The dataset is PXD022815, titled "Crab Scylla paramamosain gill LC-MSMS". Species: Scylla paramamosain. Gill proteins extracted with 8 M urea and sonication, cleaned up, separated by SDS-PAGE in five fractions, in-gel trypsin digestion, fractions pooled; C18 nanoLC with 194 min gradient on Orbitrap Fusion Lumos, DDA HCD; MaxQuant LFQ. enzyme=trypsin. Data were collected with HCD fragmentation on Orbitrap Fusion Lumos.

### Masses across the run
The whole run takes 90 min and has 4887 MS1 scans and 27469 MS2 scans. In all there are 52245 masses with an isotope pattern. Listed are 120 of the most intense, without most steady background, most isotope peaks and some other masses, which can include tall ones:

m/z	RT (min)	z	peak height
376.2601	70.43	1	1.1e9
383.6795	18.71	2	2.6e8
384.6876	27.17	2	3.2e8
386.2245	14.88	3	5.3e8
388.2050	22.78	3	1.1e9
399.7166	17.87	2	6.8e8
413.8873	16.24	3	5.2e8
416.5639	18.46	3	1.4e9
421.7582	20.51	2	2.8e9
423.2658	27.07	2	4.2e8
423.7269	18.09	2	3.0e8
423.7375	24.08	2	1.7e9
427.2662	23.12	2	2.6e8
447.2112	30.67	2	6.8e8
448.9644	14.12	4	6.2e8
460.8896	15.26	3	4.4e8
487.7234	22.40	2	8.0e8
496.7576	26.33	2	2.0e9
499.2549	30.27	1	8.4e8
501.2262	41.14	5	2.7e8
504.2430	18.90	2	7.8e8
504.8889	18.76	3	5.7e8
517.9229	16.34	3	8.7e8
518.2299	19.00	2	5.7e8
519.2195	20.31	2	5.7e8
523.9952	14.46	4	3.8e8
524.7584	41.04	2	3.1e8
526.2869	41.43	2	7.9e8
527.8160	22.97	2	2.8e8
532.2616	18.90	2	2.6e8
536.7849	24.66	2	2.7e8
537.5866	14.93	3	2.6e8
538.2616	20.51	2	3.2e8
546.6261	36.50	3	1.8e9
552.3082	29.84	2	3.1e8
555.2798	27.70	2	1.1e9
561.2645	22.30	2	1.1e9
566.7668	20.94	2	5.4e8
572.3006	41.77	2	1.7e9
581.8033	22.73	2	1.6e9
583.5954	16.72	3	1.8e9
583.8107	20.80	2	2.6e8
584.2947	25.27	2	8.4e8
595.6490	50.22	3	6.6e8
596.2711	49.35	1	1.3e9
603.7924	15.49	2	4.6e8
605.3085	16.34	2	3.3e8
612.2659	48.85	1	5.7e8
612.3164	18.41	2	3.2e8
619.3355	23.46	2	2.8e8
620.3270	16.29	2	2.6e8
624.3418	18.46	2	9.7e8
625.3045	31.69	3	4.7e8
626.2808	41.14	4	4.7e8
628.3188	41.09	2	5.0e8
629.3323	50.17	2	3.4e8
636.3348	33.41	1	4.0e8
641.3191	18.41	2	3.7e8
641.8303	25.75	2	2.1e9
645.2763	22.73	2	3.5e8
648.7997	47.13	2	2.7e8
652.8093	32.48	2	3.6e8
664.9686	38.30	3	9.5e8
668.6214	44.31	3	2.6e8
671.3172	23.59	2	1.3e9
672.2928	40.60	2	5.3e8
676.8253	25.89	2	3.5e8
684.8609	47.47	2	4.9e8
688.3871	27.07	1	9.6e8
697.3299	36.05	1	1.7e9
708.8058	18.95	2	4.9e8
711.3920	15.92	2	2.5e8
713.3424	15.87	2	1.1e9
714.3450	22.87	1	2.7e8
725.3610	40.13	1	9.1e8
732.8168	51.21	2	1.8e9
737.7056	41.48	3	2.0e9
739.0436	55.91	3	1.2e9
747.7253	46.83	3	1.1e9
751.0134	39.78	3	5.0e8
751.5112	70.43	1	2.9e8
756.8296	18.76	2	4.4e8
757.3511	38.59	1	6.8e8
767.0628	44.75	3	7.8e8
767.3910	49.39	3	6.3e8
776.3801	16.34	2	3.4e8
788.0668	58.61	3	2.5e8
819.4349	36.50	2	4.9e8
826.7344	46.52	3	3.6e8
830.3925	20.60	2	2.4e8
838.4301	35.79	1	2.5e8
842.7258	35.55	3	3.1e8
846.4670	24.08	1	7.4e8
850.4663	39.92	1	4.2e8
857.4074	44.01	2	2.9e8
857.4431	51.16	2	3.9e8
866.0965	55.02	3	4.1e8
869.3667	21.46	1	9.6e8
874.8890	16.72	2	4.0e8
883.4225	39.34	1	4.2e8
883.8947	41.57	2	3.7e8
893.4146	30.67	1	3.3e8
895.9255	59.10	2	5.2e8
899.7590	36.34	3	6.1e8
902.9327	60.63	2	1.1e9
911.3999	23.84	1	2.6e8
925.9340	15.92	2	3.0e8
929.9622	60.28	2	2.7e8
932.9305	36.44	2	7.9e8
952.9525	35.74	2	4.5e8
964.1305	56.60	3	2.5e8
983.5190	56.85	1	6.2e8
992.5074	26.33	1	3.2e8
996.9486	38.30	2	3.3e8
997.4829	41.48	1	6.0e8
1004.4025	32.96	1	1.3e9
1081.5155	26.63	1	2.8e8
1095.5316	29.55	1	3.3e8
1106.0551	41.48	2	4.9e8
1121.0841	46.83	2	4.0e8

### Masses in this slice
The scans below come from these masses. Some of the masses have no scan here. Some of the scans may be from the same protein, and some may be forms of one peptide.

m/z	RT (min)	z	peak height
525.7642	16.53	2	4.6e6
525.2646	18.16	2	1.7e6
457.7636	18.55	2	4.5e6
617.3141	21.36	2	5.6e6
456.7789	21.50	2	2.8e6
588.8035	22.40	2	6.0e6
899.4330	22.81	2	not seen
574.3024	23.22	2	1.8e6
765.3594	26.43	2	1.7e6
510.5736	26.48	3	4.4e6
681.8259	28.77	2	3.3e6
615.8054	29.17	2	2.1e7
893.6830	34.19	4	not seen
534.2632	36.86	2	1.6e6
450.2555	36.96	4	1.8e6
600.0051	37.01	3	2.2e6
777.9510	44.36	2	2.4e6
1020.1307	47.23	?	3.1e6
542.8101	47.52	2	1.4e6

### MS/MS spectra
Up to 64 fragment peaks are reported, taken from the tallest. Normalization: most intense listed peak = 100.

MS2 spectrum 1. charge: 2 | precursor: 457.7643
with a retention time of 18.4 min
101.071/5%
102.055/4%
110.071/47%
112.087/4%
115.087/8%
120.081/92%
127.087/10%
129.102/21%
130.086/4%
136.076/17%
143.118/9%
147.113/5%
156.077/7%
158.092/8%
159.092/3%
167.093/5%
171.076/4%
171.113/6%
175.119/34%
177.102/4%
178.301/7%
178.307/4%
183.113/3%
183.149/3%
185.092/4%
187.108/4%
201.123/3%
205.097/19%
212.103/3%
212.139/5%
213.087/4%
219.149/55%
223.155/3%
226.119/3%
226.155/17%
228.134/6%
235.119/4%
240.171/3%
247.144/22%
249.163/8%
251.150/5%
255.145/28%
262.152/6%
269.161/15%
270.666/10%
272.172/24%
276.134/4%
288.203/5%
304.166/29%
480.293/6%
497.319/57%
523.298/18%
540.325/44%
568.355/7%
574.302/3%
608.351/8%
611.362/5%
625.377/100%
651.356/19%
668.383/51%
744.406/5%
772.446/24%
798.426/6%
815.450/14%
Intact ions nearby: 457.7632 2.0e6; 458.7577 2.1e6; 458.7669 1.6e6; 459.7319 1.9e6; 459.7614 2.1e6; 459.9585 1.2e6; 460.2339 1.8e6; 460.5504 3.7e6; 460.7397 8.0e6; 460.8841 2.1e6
Explained peaks: 112.09: immonium R-NH3, 120.08: immonium F, 158.09: y1-NH3, 175.12: y1, 177.10: internal FG-CO, 205.10: internal FG, 219.15: a2, 226.12: internal GAP, 247.14: b2, 255.15: y2-NH3, 262.15: y4-NH3²⁺, 269.16: internal PK[+43.0058], 270.67: y4²⁺, 272.17: y2, 276.13: internal FGA, 304.17: b3, 523.30: y4-NH3, 540.33: y4, 611.36: y5, 651.36: y6-NH3, 668.38: y6, 798.43: y7-NH3, 815.45: y7
Best candidate: VFGAPK[+43.0058]PR (strong, 90%)
Source protein: Neuroglian (O3P69_003698, A0AAW0UF96)

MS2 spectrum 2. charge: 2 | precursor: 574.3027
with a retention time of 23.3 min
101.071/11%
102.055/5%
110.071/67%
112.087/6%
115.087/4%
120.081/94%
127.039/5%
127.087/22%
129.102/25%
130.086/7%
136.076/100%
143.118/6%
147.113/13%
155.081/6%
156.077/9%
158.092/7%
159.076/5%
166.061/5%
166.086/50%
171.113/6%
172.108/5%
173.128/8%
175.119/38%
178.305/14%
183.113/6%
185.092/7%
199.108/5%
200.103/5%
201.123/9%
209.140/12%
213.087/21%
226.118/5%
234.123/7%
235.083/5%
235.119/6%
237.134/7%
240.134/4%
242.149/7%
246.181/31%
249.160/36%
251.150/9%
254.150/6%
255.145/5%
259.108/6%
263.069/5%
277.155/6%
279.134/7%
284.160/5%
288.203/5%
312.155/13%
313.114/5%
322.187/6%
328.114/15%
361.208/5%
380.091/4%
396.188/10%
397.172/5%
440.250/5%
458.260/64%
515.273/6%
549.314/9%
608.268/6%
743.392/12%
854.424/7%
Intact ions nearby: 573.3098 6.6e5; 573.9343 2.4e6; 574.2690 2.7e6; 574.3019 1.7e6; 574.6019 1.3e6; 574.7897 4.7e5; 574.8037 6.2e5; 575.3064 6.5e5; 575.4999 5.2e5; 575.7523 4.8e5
Explained peaks: 101.07: immonium Q, 129.10: y1-H2O, 130.09: y1-NH3, 136.08: immonium Y, 147.11: y1, 246.18: y2, 249.16: a2, 277.16: b2, 312.16: internal VDP, 328.11: internal DPD, 361.21: y3, 440.25: y4-H2O, 458.26: y4, 743.39: y7, 854.42: y8-NH3
Best candidate: YLQAVDPDVK (very strong, 99%)
Source protein: Uncharacterized protein (O3P69_014359, A0AAW0TDI3)

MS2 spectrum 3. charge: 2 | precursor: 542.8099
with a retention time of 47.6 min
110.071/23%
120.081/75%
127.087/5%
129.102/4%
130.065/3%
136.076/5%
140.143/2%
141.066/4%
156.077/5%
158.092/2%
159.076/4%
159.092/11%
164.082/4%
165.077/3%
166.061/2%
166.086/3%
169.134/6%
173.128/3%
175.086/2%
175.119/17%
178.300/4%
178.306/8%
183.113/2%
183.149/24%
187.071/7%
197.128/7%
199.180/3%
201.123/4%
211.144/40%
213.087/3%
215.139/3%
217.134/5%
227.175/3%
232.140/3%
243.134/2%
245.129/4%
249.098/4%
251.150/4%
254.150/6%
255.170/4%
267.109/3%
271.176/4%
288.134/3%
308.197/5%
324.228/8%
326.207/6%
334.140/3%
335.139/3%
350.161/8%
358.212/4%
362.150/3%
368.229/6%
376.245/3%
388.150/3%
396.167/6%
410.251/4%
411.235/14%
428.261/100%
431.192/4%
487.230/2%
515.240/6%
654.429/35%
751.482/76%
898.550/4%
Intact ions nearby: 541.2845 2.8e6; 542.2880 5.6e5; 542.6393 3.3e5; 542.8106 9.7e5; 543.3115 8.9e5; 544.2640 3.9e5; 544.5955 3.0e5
Explained peaks: 120.08: immonium F, 158.09: y1-NH3, 159.08: a2, 169.13: internal PV-CO, 175.12: y1, 183.15: internal PL-CO, 187.07: b2, 197.13: internal PV, 199.18: internal LI-CO, 211.14: internal PL, 217.13: internal FP-CO, 227.18: internal LI, 232.14: y2, 245.13: internal FP, 254.15: internal PVG, 271.18: y5²⁺, 324.23: internal PLI, 334.14: b3, 358.21: internal FPL, 376.25: y7²⁺, 410.25: y4-H2O, 411.24: y4-NH3, 428.26: y4, 431.19: b4, 654.43: y6, 751.48: y7, 898.55: y8
Best candidate: ADFPLIPVGR (very strong, 99%)
Source protein: Catalase (O3P69_008712, D0EVW7)

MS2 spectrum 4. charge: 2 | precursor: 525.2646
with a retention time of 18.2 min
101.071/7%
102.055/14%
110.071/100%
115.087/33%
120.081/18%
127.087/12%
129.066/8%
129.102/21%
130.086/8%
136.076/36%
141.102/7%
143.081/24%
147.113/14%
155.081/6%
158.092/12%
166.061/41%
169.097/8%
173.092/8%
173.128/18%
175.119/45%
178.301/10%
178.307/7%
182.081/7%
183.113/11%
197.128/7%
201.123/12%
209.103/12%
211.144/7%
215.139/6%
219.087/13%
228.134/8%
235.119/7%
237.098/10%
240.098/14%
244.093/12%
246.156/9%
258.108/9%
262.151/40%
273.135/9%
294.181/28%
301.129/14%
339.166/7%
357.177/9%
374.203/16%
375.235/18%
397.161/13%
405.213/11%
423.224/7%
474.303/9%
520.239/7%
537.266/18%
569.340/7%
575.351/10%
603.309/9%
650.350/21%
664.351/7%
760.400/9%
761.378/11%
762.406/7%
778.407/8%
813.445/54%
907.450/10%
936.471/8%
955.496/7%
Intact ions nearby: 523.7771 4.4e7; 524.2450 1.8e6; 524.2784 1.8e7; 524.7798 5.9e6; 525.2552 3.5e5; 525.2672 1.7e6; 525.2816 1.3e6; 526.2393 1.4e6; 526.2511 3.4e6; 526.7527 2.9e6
Explained peaks: 101.07: immonium Q, 102.06: immonium E, 115.09: a2, 120.08: immonium F, 129.10: y1-H2O, 130.09: y1-NH3, 143.08: b2, 147.11: y1, 294.18: y2, 339.17: internal LNE-H2O, 357.18: internal LNE, 405.21: y3-H2O, 423.22: y3, 520.24: y4-NH3, 537.27: y4, 650.35: y5, 760.40: y6-H2O, 761.38: y6-NH3, 778.41: y6, 907.45: y7
Best candidate: AAEQLNEFK (very strong, 99%)
Source protein: Catalase (O3P69_008712, D0EVW7)

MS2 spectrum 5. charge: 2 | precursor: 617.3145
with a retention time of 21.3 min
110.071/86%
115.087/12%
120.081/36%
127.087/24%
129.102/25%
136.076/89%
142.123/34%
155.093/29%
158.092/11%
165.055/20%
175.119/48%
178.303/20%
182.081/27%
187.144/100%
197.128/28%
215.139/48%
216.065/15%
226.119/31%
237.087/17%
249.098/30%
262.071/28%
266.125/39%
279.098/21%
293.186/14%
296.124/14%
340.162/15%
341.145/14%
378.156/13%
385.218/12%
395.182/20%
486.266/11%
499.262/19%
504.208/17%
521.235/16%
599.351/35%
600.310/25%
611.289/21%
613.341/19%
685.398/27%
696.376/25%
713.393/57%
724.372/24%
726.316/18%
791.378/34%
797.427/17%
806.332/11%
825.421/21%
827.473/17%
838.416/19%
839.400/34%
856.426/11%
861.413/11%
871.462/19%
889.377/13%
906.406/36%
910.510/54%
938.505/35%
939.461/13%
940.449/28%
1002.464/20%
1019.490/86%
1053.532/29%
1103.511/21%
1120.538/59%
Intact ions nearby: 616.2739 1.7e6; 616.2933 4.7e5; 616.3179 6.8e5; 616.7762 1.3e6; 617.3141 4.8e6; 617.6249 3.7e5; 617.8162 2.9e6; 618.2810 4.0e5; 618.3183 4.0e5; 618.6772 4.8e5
Explained peaks: 136.08: immonium Y, 182.08: y1, 187.14: a2, 197.13: b2-H2O, 215.14: b2, 226.12: internal PQ, 279.10: y2-NH3, 296.12: y2, 340.16: internal NPQ, 385.22: internal LDR, 486.27: internal TLDR, 499.26: internal LDRN, 504.21: y4-NH3, 521.24: y4, 599.35: b5, 685.40: a6, 713.39: b6, 791.38: y6, 889.38: y7-NH3, 906.41: y7, 910.51: a8, 938.51: b8, 1002.46: y8-NH3, 1019.49: y8, 1103.51: y9-NH3, 1120.54: y9
Best candidate: ITLDRNPQNY (very strong, 99%)
Source protein: Catalase (O3P69_008712, D0EVW7)

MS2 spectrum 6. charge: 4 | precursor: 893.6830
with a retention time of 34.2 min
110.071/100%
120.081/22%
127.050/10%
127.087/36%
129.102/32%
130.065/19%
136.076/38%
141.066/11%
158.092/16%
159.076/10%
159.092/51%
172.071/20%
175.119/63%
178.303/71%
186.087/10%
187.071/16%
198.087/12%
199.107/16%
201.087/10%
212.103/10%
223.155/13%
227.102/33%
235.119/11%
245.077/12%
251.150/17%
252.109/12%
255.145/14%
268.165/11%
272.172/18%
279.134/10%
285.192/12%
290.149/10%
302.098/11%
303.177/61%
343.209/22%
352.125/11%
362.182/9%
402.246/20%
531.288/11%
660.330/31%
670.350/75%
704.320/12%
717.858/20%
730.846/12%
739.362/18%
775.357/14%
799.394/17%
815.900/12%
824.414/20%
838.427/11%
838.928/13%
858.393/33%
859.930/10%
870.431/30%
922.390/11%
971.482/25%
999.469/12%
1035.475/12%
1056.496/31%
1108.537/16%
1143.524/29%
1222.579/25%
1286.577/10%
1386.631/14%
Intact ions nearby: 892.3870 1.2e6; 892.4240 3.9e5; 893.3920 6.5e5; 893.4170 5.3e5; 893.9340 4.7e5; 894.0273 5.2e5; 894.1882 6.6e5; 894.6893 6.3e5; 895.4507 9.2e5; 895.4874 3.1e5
Explained peaks: 110.07: immonium H, 158.09: y1-NH3, 159.08: internal GE-CO, 159.09: immonium W, 175.12: y1, 186.09: internal AN, 187.07: internal GE, 199.11: internal PT, 201.09: internal EA, 227.10: internal PE, 252.11: internal HN, 255.15: y2-NH3, 268.17: b2-NH3, 272.17: y2, 285.19: b2, 343.21: y3, 670.35: y6, 730.85: b13-NH3²⁺, 739.36: b13²⁺, 799.39: y7, 815.90: b15-NH3²⁺, 824.41: b15²⁺, 859.93: b16²⁺, 870.43: y8, 999.47: y9, 1056.50: y10, 1143.52: y11, 1386.63: y13
Best candidate: IK[+43.0058]VEAHNDRGEANVAAPEIQGWSGEAEPTEAPR (very weak, 25%); else [+43.0058]-IKVEAHNDRGEANVAAPEIQGWSGEAEPTEAPR (very weak, 15%)
Localization is not certain.
Source protein: Neuroglian (O3P69_003698, A0AAW0UF96), if the peptide is right

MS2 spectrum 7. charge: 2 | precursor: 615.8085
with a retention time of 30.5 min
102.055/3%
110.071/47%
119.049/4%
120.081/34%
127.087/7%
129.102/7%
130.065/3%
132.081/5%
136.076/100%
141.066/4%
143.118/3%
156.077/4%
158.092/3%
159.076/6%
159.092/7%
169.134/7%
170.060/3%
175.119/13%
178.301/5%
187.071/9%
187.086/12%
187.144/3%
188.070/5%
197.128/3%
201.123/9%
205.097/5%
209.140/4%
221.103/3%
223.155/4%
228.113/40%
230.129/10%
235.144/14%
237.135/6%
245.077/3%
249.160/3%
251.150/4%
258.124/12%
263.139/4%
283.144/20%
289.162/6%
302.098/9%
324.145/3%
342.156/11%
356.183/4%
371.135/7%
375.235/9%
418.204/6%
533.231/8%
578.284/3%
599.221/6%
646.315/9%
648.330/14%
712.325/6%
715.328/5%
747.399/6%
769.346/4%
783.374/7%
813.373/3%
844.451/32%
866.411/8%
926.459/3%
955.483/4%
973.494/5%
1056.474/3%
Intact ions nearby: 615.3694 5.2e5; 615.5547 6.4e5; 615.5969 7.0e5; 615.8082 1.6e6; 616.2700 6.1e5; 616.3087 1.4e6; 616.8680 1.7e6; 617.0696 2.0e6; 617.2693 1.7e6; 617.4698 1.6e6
Explained peaks: 102.06: immonium E, 158.09: y1-NH3, 159.09: immonium W, 175.12: y1, 230.13: a2, 258.12: b2, 375.24: y3, 648.33: y6, 747.40: y7, 844.45: y8, 955.48: y9-H2O, 973.49: y9
Best candidate: AWEPVSADSIR (very strong, 99%)
Source protein: Neuroglian (O3P69_003698, A0AAW0UF96)

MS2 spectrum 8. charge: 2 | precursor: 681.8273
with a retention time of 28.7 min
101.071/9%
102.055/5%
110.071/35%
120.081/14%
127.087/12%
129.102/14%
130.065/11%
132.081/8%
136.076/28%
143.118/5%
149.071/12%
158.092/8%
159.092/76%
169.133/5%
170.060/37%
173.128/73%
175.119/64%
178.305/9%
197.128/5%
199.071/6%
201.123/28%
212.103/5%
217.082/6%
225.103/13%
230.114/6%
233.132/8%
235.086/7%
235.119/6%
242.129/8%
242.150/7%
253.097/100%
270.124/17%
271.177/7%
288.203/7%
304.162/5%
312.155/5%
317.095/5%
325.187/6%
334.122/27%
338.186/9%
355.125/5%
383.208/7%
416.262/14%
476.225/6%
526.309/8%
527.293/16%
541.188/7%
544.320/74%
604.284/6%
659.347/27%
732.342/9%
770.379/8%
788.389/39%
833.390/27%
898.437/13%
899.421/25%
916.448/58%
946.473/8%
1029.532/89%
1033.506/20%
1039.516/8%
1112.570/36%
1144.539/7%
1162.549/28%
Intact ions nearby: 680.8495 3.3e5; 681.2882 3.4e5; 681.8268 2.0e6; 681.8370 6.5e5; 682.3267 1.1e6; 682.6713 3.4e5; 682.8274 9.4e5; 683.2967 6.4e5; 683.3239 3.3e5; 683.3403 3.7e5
Explained peaks: 101.07: immonium Q, 102.06: immonium E, 158.09: y1-NH3, 159.09: immonium W, 175.12: y1, 242.15: internal IQ, 270.12: b2-CH4SO, 271.18: y2-NH3, 288.20: y2, 334.12: b2, 383.21: b3-CH4SO, 416.26: y4, 527.29: y5-NH3, 544.32: y5, 659.35: y6, 770.38: y7-H2O, 788.39: y7, 898.44: y8-H2O, 899.42: y8-NH3, 916.45: y8, 1029.53: y9, 1112.57: y10-CH4SO
Best candidate: WM[+15.9949]IQEDQGALR (very strong, 99%)
Source protein: Neuroglian (O3P69_003698, A0AAW0UF96)

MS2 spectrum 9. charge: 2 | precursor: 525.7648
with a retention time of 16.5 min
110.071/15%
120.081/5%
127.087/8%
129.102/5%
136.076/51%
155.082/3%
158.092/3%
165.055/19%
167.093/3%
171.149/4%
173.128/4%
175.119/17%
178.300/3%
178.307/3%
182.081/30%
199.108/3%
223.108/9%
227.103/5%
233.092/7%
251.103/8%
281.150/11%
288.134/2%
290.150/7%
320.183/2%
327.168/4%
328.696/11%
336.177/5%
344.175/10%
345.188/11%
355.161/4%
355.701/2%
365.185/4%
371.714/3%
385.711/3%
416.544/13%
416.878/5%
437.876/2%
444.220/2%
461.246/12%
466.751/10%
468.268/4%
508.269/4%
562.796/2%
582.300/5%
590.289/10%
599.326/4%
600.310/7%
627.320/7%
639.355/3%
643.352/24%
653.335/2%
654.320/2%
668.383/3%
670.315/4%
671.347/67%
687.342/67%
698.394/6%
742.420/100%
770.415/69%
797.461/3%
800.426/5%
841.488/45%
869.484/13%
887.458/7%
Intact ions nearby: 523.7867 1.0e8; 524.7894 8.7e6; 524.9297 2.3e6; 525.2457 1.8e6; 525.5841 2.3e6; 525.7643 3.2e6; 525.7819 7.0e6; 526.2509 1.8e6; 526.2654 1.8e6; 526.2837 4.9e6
Explained peaks: 136.08: immonium Y, 158.09: y1-NH3, 175.12: y1, 223.11: a2, 233.09: b2-H2O, 251.10: b2, 344.18: y6²⁺, 355.16: internal PEQ, 444.22: y4-NH3, 670.32: y6-NH3, 687.34: y6, 800.43: y7, 887.46: y8
Best candidate: YSIPEQSAR (very strong, 99%)
Source protein: Uncharacterized protein (O3P69_014359, A0AAW0TDI3)

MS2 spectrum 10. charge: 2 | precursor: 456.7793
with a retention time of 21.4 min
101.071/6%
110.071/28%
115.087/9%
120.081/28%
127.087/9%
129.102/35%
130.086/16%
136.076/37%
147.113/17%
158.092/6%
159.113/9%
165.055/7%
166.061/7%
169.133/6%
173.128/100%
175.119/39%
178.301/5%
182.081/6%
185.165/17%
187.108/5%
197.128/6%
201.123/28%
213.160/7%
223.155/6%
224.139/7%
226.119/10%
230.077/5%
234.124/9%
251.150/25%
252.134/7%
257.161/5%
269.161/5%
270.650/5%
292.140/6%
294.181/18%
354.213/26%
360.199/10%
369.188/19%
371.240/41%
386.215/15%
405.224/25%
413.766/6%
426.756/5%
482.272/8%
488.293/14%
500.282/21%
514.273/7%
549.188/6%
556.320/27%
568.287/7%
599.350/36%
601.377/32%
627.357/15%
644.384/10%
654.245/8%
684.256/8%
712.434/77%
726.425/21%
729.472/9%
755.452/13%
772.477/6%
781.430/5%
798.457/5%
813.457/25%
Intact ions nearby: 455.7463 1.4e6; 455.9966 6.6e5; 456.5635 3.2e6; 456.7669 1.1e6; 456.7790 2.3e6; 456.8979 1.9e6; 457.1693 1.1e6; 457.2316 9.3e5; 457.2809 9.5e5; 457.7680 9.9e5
Explained peaks: 158.09: y1-NH3, 173.13: a2, 175.12: y1, 201.12: b2, 257.16: y2-NH3, 354.21: y3-NH3, 371.24: y3, 482.27: y4-H2O, 500.28: y4, 599.35: y5, 712.43: y6
Best candidate: TVLVEPVR (very strong, 99%)
Source protein: Uncharacterized protein (O3P69_014359, A0AAW0TDI3)

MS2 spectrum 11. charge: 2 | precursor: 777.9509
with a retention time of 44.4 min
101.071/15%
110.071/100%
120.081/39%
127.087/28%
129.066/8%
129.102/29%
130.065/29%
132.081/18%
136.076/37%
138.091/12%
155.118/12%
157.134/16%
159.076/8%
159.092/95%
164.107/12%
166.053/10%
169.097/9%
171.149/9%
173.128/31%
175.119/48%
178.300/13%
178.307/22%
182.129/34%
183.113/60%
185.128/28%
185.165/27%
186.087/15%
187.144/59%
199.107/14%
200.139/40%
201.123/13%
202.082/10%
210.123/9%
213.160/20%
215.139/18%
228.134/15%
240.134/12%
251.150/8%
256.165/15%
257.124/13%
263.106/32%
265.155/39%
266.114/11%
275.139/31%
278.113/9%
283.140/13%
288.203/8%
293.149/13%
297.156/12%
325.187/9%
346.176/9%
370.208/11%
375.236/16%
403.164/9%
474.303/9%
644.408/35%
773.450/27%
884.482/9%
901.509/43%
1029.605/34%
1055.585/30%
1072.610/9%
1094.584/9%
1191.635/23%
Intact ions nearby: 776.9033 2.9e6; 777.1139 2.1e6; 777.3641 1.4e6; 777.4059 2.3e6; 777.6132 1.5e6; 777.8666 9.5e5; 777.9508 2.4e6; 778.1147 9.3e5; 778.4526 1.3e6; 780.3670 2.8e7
Explained peaks: nothing assigned
Best candidate: unassigned

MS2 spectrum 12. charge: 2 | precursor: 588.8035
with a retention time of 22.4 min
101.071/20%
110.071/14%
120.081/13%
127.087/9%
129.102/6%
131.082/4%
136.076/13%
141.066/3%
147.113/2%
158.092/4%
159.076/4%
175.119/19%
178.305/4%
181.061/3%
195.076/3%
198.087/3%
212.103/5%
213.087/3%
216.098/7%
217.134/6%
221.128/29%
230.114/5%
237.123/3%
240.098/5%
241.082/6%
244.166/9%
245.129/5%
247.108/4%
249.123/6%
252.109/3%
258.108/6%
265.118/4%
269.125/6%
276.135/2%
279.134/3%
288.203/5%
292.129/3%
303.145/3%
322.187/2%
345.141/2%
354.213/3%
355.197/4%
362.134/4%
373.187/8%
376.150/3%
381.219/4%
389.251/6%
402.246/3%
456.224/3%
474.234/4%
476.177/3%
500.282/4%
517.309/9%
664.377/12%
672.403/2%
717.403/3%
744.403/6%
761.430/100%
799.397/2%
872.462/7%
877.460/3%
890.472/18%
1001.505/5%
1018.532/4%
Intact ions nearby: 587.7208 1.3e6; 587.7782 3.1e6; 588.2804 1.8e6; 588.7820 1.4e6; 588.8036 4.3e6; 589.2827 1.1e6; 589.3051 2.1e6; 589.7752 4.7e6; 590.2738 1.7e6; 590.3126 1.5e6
Explained peaks: 101.07: immonium Q, 120.08: immonium F, 131.08: a2, 141.07: b2-H2O, 158.09: y1-NH3, 159.08: b2, 175.12: y1, 198.09: internal SQ-H2O, 212.10: internal QT-H2O, 216.10: internal SQ, 217.13: internal PF-CO, 230.11: internal QT, 240.10: internal QE-H2O, 245.13: internal PF, 258.11: internal QE, 269.13: b3-H2O, 276.14: internal FQ, 288.20: y2, 345.14: internal SQE, 373.19: internal PFQ, 381.22: y6²⁺, 389.25: y3, 474.23: internal PFQT, 500.28: y4-NH3, 517.31: y4, 664.38: y5, 744.40: y6-NH3, 761.43: y6, 872.46: y7-H2O, 890.47: y7, 1001.51: y8-NH3, 1018.53: y8
Best candidate: ASQEPFQTLR (very strong, 99%)
Source protein: Uncharacterized protein (O3P69_014359, A0AAW0TDI3)

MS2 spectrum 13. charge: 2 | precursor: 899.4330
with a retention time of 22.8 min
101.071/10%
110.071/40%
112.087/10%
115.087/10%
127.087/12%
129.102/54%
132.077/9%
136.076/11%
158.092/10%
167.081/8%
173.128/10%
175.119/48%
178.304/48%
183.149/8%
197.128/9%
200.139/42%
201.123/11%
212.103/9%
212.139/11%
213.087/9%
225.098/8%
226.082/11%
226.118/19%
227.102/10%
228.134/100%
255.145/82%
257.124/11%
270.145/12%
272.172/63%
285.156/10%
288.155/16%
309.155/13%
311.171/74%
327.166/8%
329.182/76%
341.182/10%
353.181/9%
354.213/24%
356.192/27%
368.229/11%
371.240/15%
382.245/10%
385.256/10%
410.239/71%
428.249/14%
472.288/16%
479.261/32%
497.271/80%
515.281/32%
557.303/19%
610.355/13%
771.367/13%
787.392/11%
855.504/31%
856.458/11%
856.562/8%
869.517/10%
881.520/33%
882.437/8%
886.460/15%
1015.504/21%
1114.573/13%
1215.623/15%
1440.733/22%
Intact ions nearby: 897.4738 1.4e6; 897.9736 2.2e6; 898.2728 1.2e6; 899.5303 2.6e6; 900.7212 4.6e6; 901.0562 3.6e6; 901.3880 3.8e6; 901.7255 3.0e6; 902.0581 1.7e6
Explained peaks: 101.07: immonium Q, 112.09: immonium R-NH3, 158.09: y1-NH3, 175.12: y1, 225.10: b2-H2O, 226.08: b2-NH3, 354.21: y3-NH3, 371.24: y3, 557.30: y5, 787.39: y7, 886.46: y8, 1015.50: y9, 1114.57: y10, 1215.62: y11, 1440.73: y13
Best candidate: NQDPQTVEVTEGEPVR (very strong, 98%)
Source protein: Neuroglian (O3P69_003698, A0AAW0UF96)

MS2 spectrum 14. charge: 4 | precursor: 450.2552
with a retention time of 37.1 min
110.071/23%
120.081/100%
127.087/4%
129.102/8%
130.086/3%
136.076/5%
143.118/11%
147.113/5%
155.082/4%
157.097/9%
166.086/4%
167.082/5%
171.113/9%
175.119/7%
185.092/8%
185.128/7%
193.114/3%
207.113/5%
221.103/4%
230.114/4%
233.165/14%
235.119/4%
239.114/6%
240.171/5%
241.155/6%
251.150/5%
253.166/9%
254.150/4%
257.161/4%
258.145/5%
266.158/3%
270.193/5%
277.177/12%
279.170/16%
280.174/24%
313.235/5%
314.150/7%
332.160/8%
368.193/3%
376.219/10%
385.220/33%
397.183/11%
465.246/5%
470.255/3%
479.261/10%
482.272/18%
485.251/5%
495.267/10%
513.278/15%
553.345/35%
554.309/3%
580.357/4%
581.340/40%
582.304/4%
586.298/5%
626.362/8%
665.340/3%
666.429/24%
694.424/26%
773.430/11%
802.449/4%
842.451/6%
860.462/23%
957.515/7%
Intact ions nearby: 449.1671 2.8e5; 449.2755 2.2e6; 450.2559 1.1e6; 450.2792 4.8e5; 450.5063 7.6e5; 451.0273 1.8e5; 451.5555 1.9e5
Explained peaks: 110.07: immonium H, 120.08: immonium F, 127.09: b2-NH3²⁺, 129.10: y1-H2O, 130.09: y1-NH3, 147.11: y1, 157.10: internal PS-CO, 167.08: internal PS-H2O, 185.09: internal PS, 193.11: b3²⁺, 221.10: internal HT-H2O, 230.11: internal TQ, 239.11: internal HT, 251.15: internal IH, 253.17: b2-NH3, 257.16: y2-H2O, 258.15: y2-NH3, 270.19: b2, 314.15: internal FPS-H2O, 332.16: internal FPS, 368.19: b3-NH3, 376.22: y3, 385.22: b3, 465.25: b4-NH3, 470.26: y8-H2O²⁺, 479.26: y8²⁺, 482.27: b4, 485.25: internal SFIH, 495.27: y4-H2O, 513.28: y4, 553.35: a5, 581.34: b5, 582.30: internal PSFIH, 626.36: y5, 666.43: a6, 694.42: b6, 773.43: y6, 842.45: y7-H2O, 860.46: y7, 957.52: y8
Best candidate: IRDPVLFPSFIHTQK (very strong, 99%)
Source protein: Catalase (O3P69_008712, D0EVW7)

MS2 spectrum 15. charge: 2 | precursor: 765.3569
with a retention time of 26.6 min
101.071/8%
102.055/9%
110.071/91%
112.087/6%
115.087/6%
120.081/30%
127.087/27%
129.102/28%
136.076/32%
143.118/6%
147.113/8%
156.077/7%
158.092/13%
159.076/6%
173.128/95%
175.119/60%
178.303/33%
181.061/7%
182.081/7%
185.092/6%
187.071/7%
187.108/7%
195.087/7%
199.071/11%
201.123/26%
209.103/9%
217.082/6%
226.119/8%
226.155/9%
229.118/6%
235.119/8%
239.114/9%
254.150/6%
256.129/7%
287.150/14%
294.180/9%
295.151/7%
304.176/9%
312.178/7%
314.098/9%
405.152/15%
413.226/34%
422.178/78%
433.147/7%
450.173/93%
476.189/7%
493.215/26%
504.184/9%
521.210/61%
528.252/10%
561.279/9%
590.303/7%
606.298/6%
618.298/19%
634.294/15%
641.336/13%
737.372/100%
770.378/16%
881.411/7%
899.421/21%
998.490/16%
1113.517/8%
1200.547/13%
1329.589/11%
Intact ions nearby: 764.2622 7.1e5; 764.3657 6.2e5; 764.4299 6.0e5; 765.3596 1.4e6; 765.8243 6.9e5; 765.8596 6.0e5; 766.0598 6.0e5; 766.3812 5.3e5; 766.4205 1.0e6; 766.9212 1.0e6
Explained peaks: 102.06: immonium E, 110.07: immonium H, 112.09: immonium R-NH3, 158.09: y1-NH3, 173.13: a2, 175.12: y1, 201.12: b2, 295.15: y2-NH3, 312.18: y2, 413.23: y3, 528.25: y4, 641.34: y5, 770.38: y6, 881.41: y7-H2O, 899.42: y7, 998.49: y8, 1113.52: y9, 1200.55: y10, 1329.59: y11
Best candidate: SIESDVEEIDTHR (very strong, 99%)
Source protein: Neuroglian (O3P69_003698, A0AAW0UF96)

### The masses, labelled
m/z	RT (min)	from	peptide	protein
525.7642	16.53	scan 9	YSIPEQSAR	Uncharacterized protein (A0AAW0TDI3)
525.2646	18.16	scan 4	AAEQLNEFK	Catalase (D0EVW7)
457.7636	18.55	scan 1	VFGAPK[+43.0058]PR	Neuroglian (A0AAW0UF96)
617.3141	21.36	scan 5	ITLDRNPQNY	Catalase (D0EVW7)
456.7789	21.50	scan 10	TVLVEPVR	Uncharacterized protein (A0AAW0TDI3)
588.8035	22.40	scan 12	ASQEPFQTLR	Uncharacterized protein (A0AAW0TDI3)
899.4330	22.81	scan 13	NQDPQTVEVTEGEPVR	Neuroglian (A0AAW0UF96)
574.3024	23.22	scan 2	YLQAVDPDVK	Uncharacterized protein (A0AAW0TDI3)
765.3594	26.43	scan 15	SIESDVEEIDTHR	Neuroglian (A0AAW0UF96)
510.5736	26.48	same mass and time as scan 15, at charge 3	SIESDVEEIDTHR	Neuroglian (A0AAW0UF96)
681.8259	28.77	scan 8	WM[+15.9949]IQEDQGALR	Neuroglian (A0AAW0UF96)
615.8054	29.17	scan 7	AWEPVSADSIR	Neuroglian (A0AAW0UF96)
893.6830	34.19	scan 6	IK[+43.0058]VEAHNDRGEANVAAPEIQGWSGEAEPTEAPR (only a guess)	Neuroglian (A0AAW0UF96), if the peptide is right
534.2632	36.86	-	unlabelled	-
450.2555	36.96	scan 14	IRDPVLFPSFIHTQK	Catalase (D0EVW7)
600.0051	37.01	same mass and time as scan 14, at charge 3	IRDPVLFPSFIHTQK	Catalase (D0EVW7)
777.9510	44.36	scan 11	unlabelled	-
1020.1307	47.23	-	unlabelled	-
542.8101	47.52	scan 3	ADFPLIPVGR	Catalase (D0EVW7)

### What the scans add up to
- Scans 1, 7, 8, 13 and 15: 5 peptides of Neuroglian (O3P69_003698, A0AAW0UF96). These scans cover residues 158-173, 189-199, 475-482, 857-867 and 1125-1137 of its 1147 residues. Scan 6 may belong here too.
- Scans 2, 9, 10 and 12: 4 peptides of Uncharacterized protein (O3P69_014359, A0AAW0TDI3). These scans cover residues 64-72, 613-620, 643-652 and 769-778 of its 971 residues.
- Scans 3, 4, 5 and 14: 4 peptides of Catalase (O3P69_008712, D0EVW7). These scans cover residues 6-14, 151-165 and 302-321 of its 517 residues.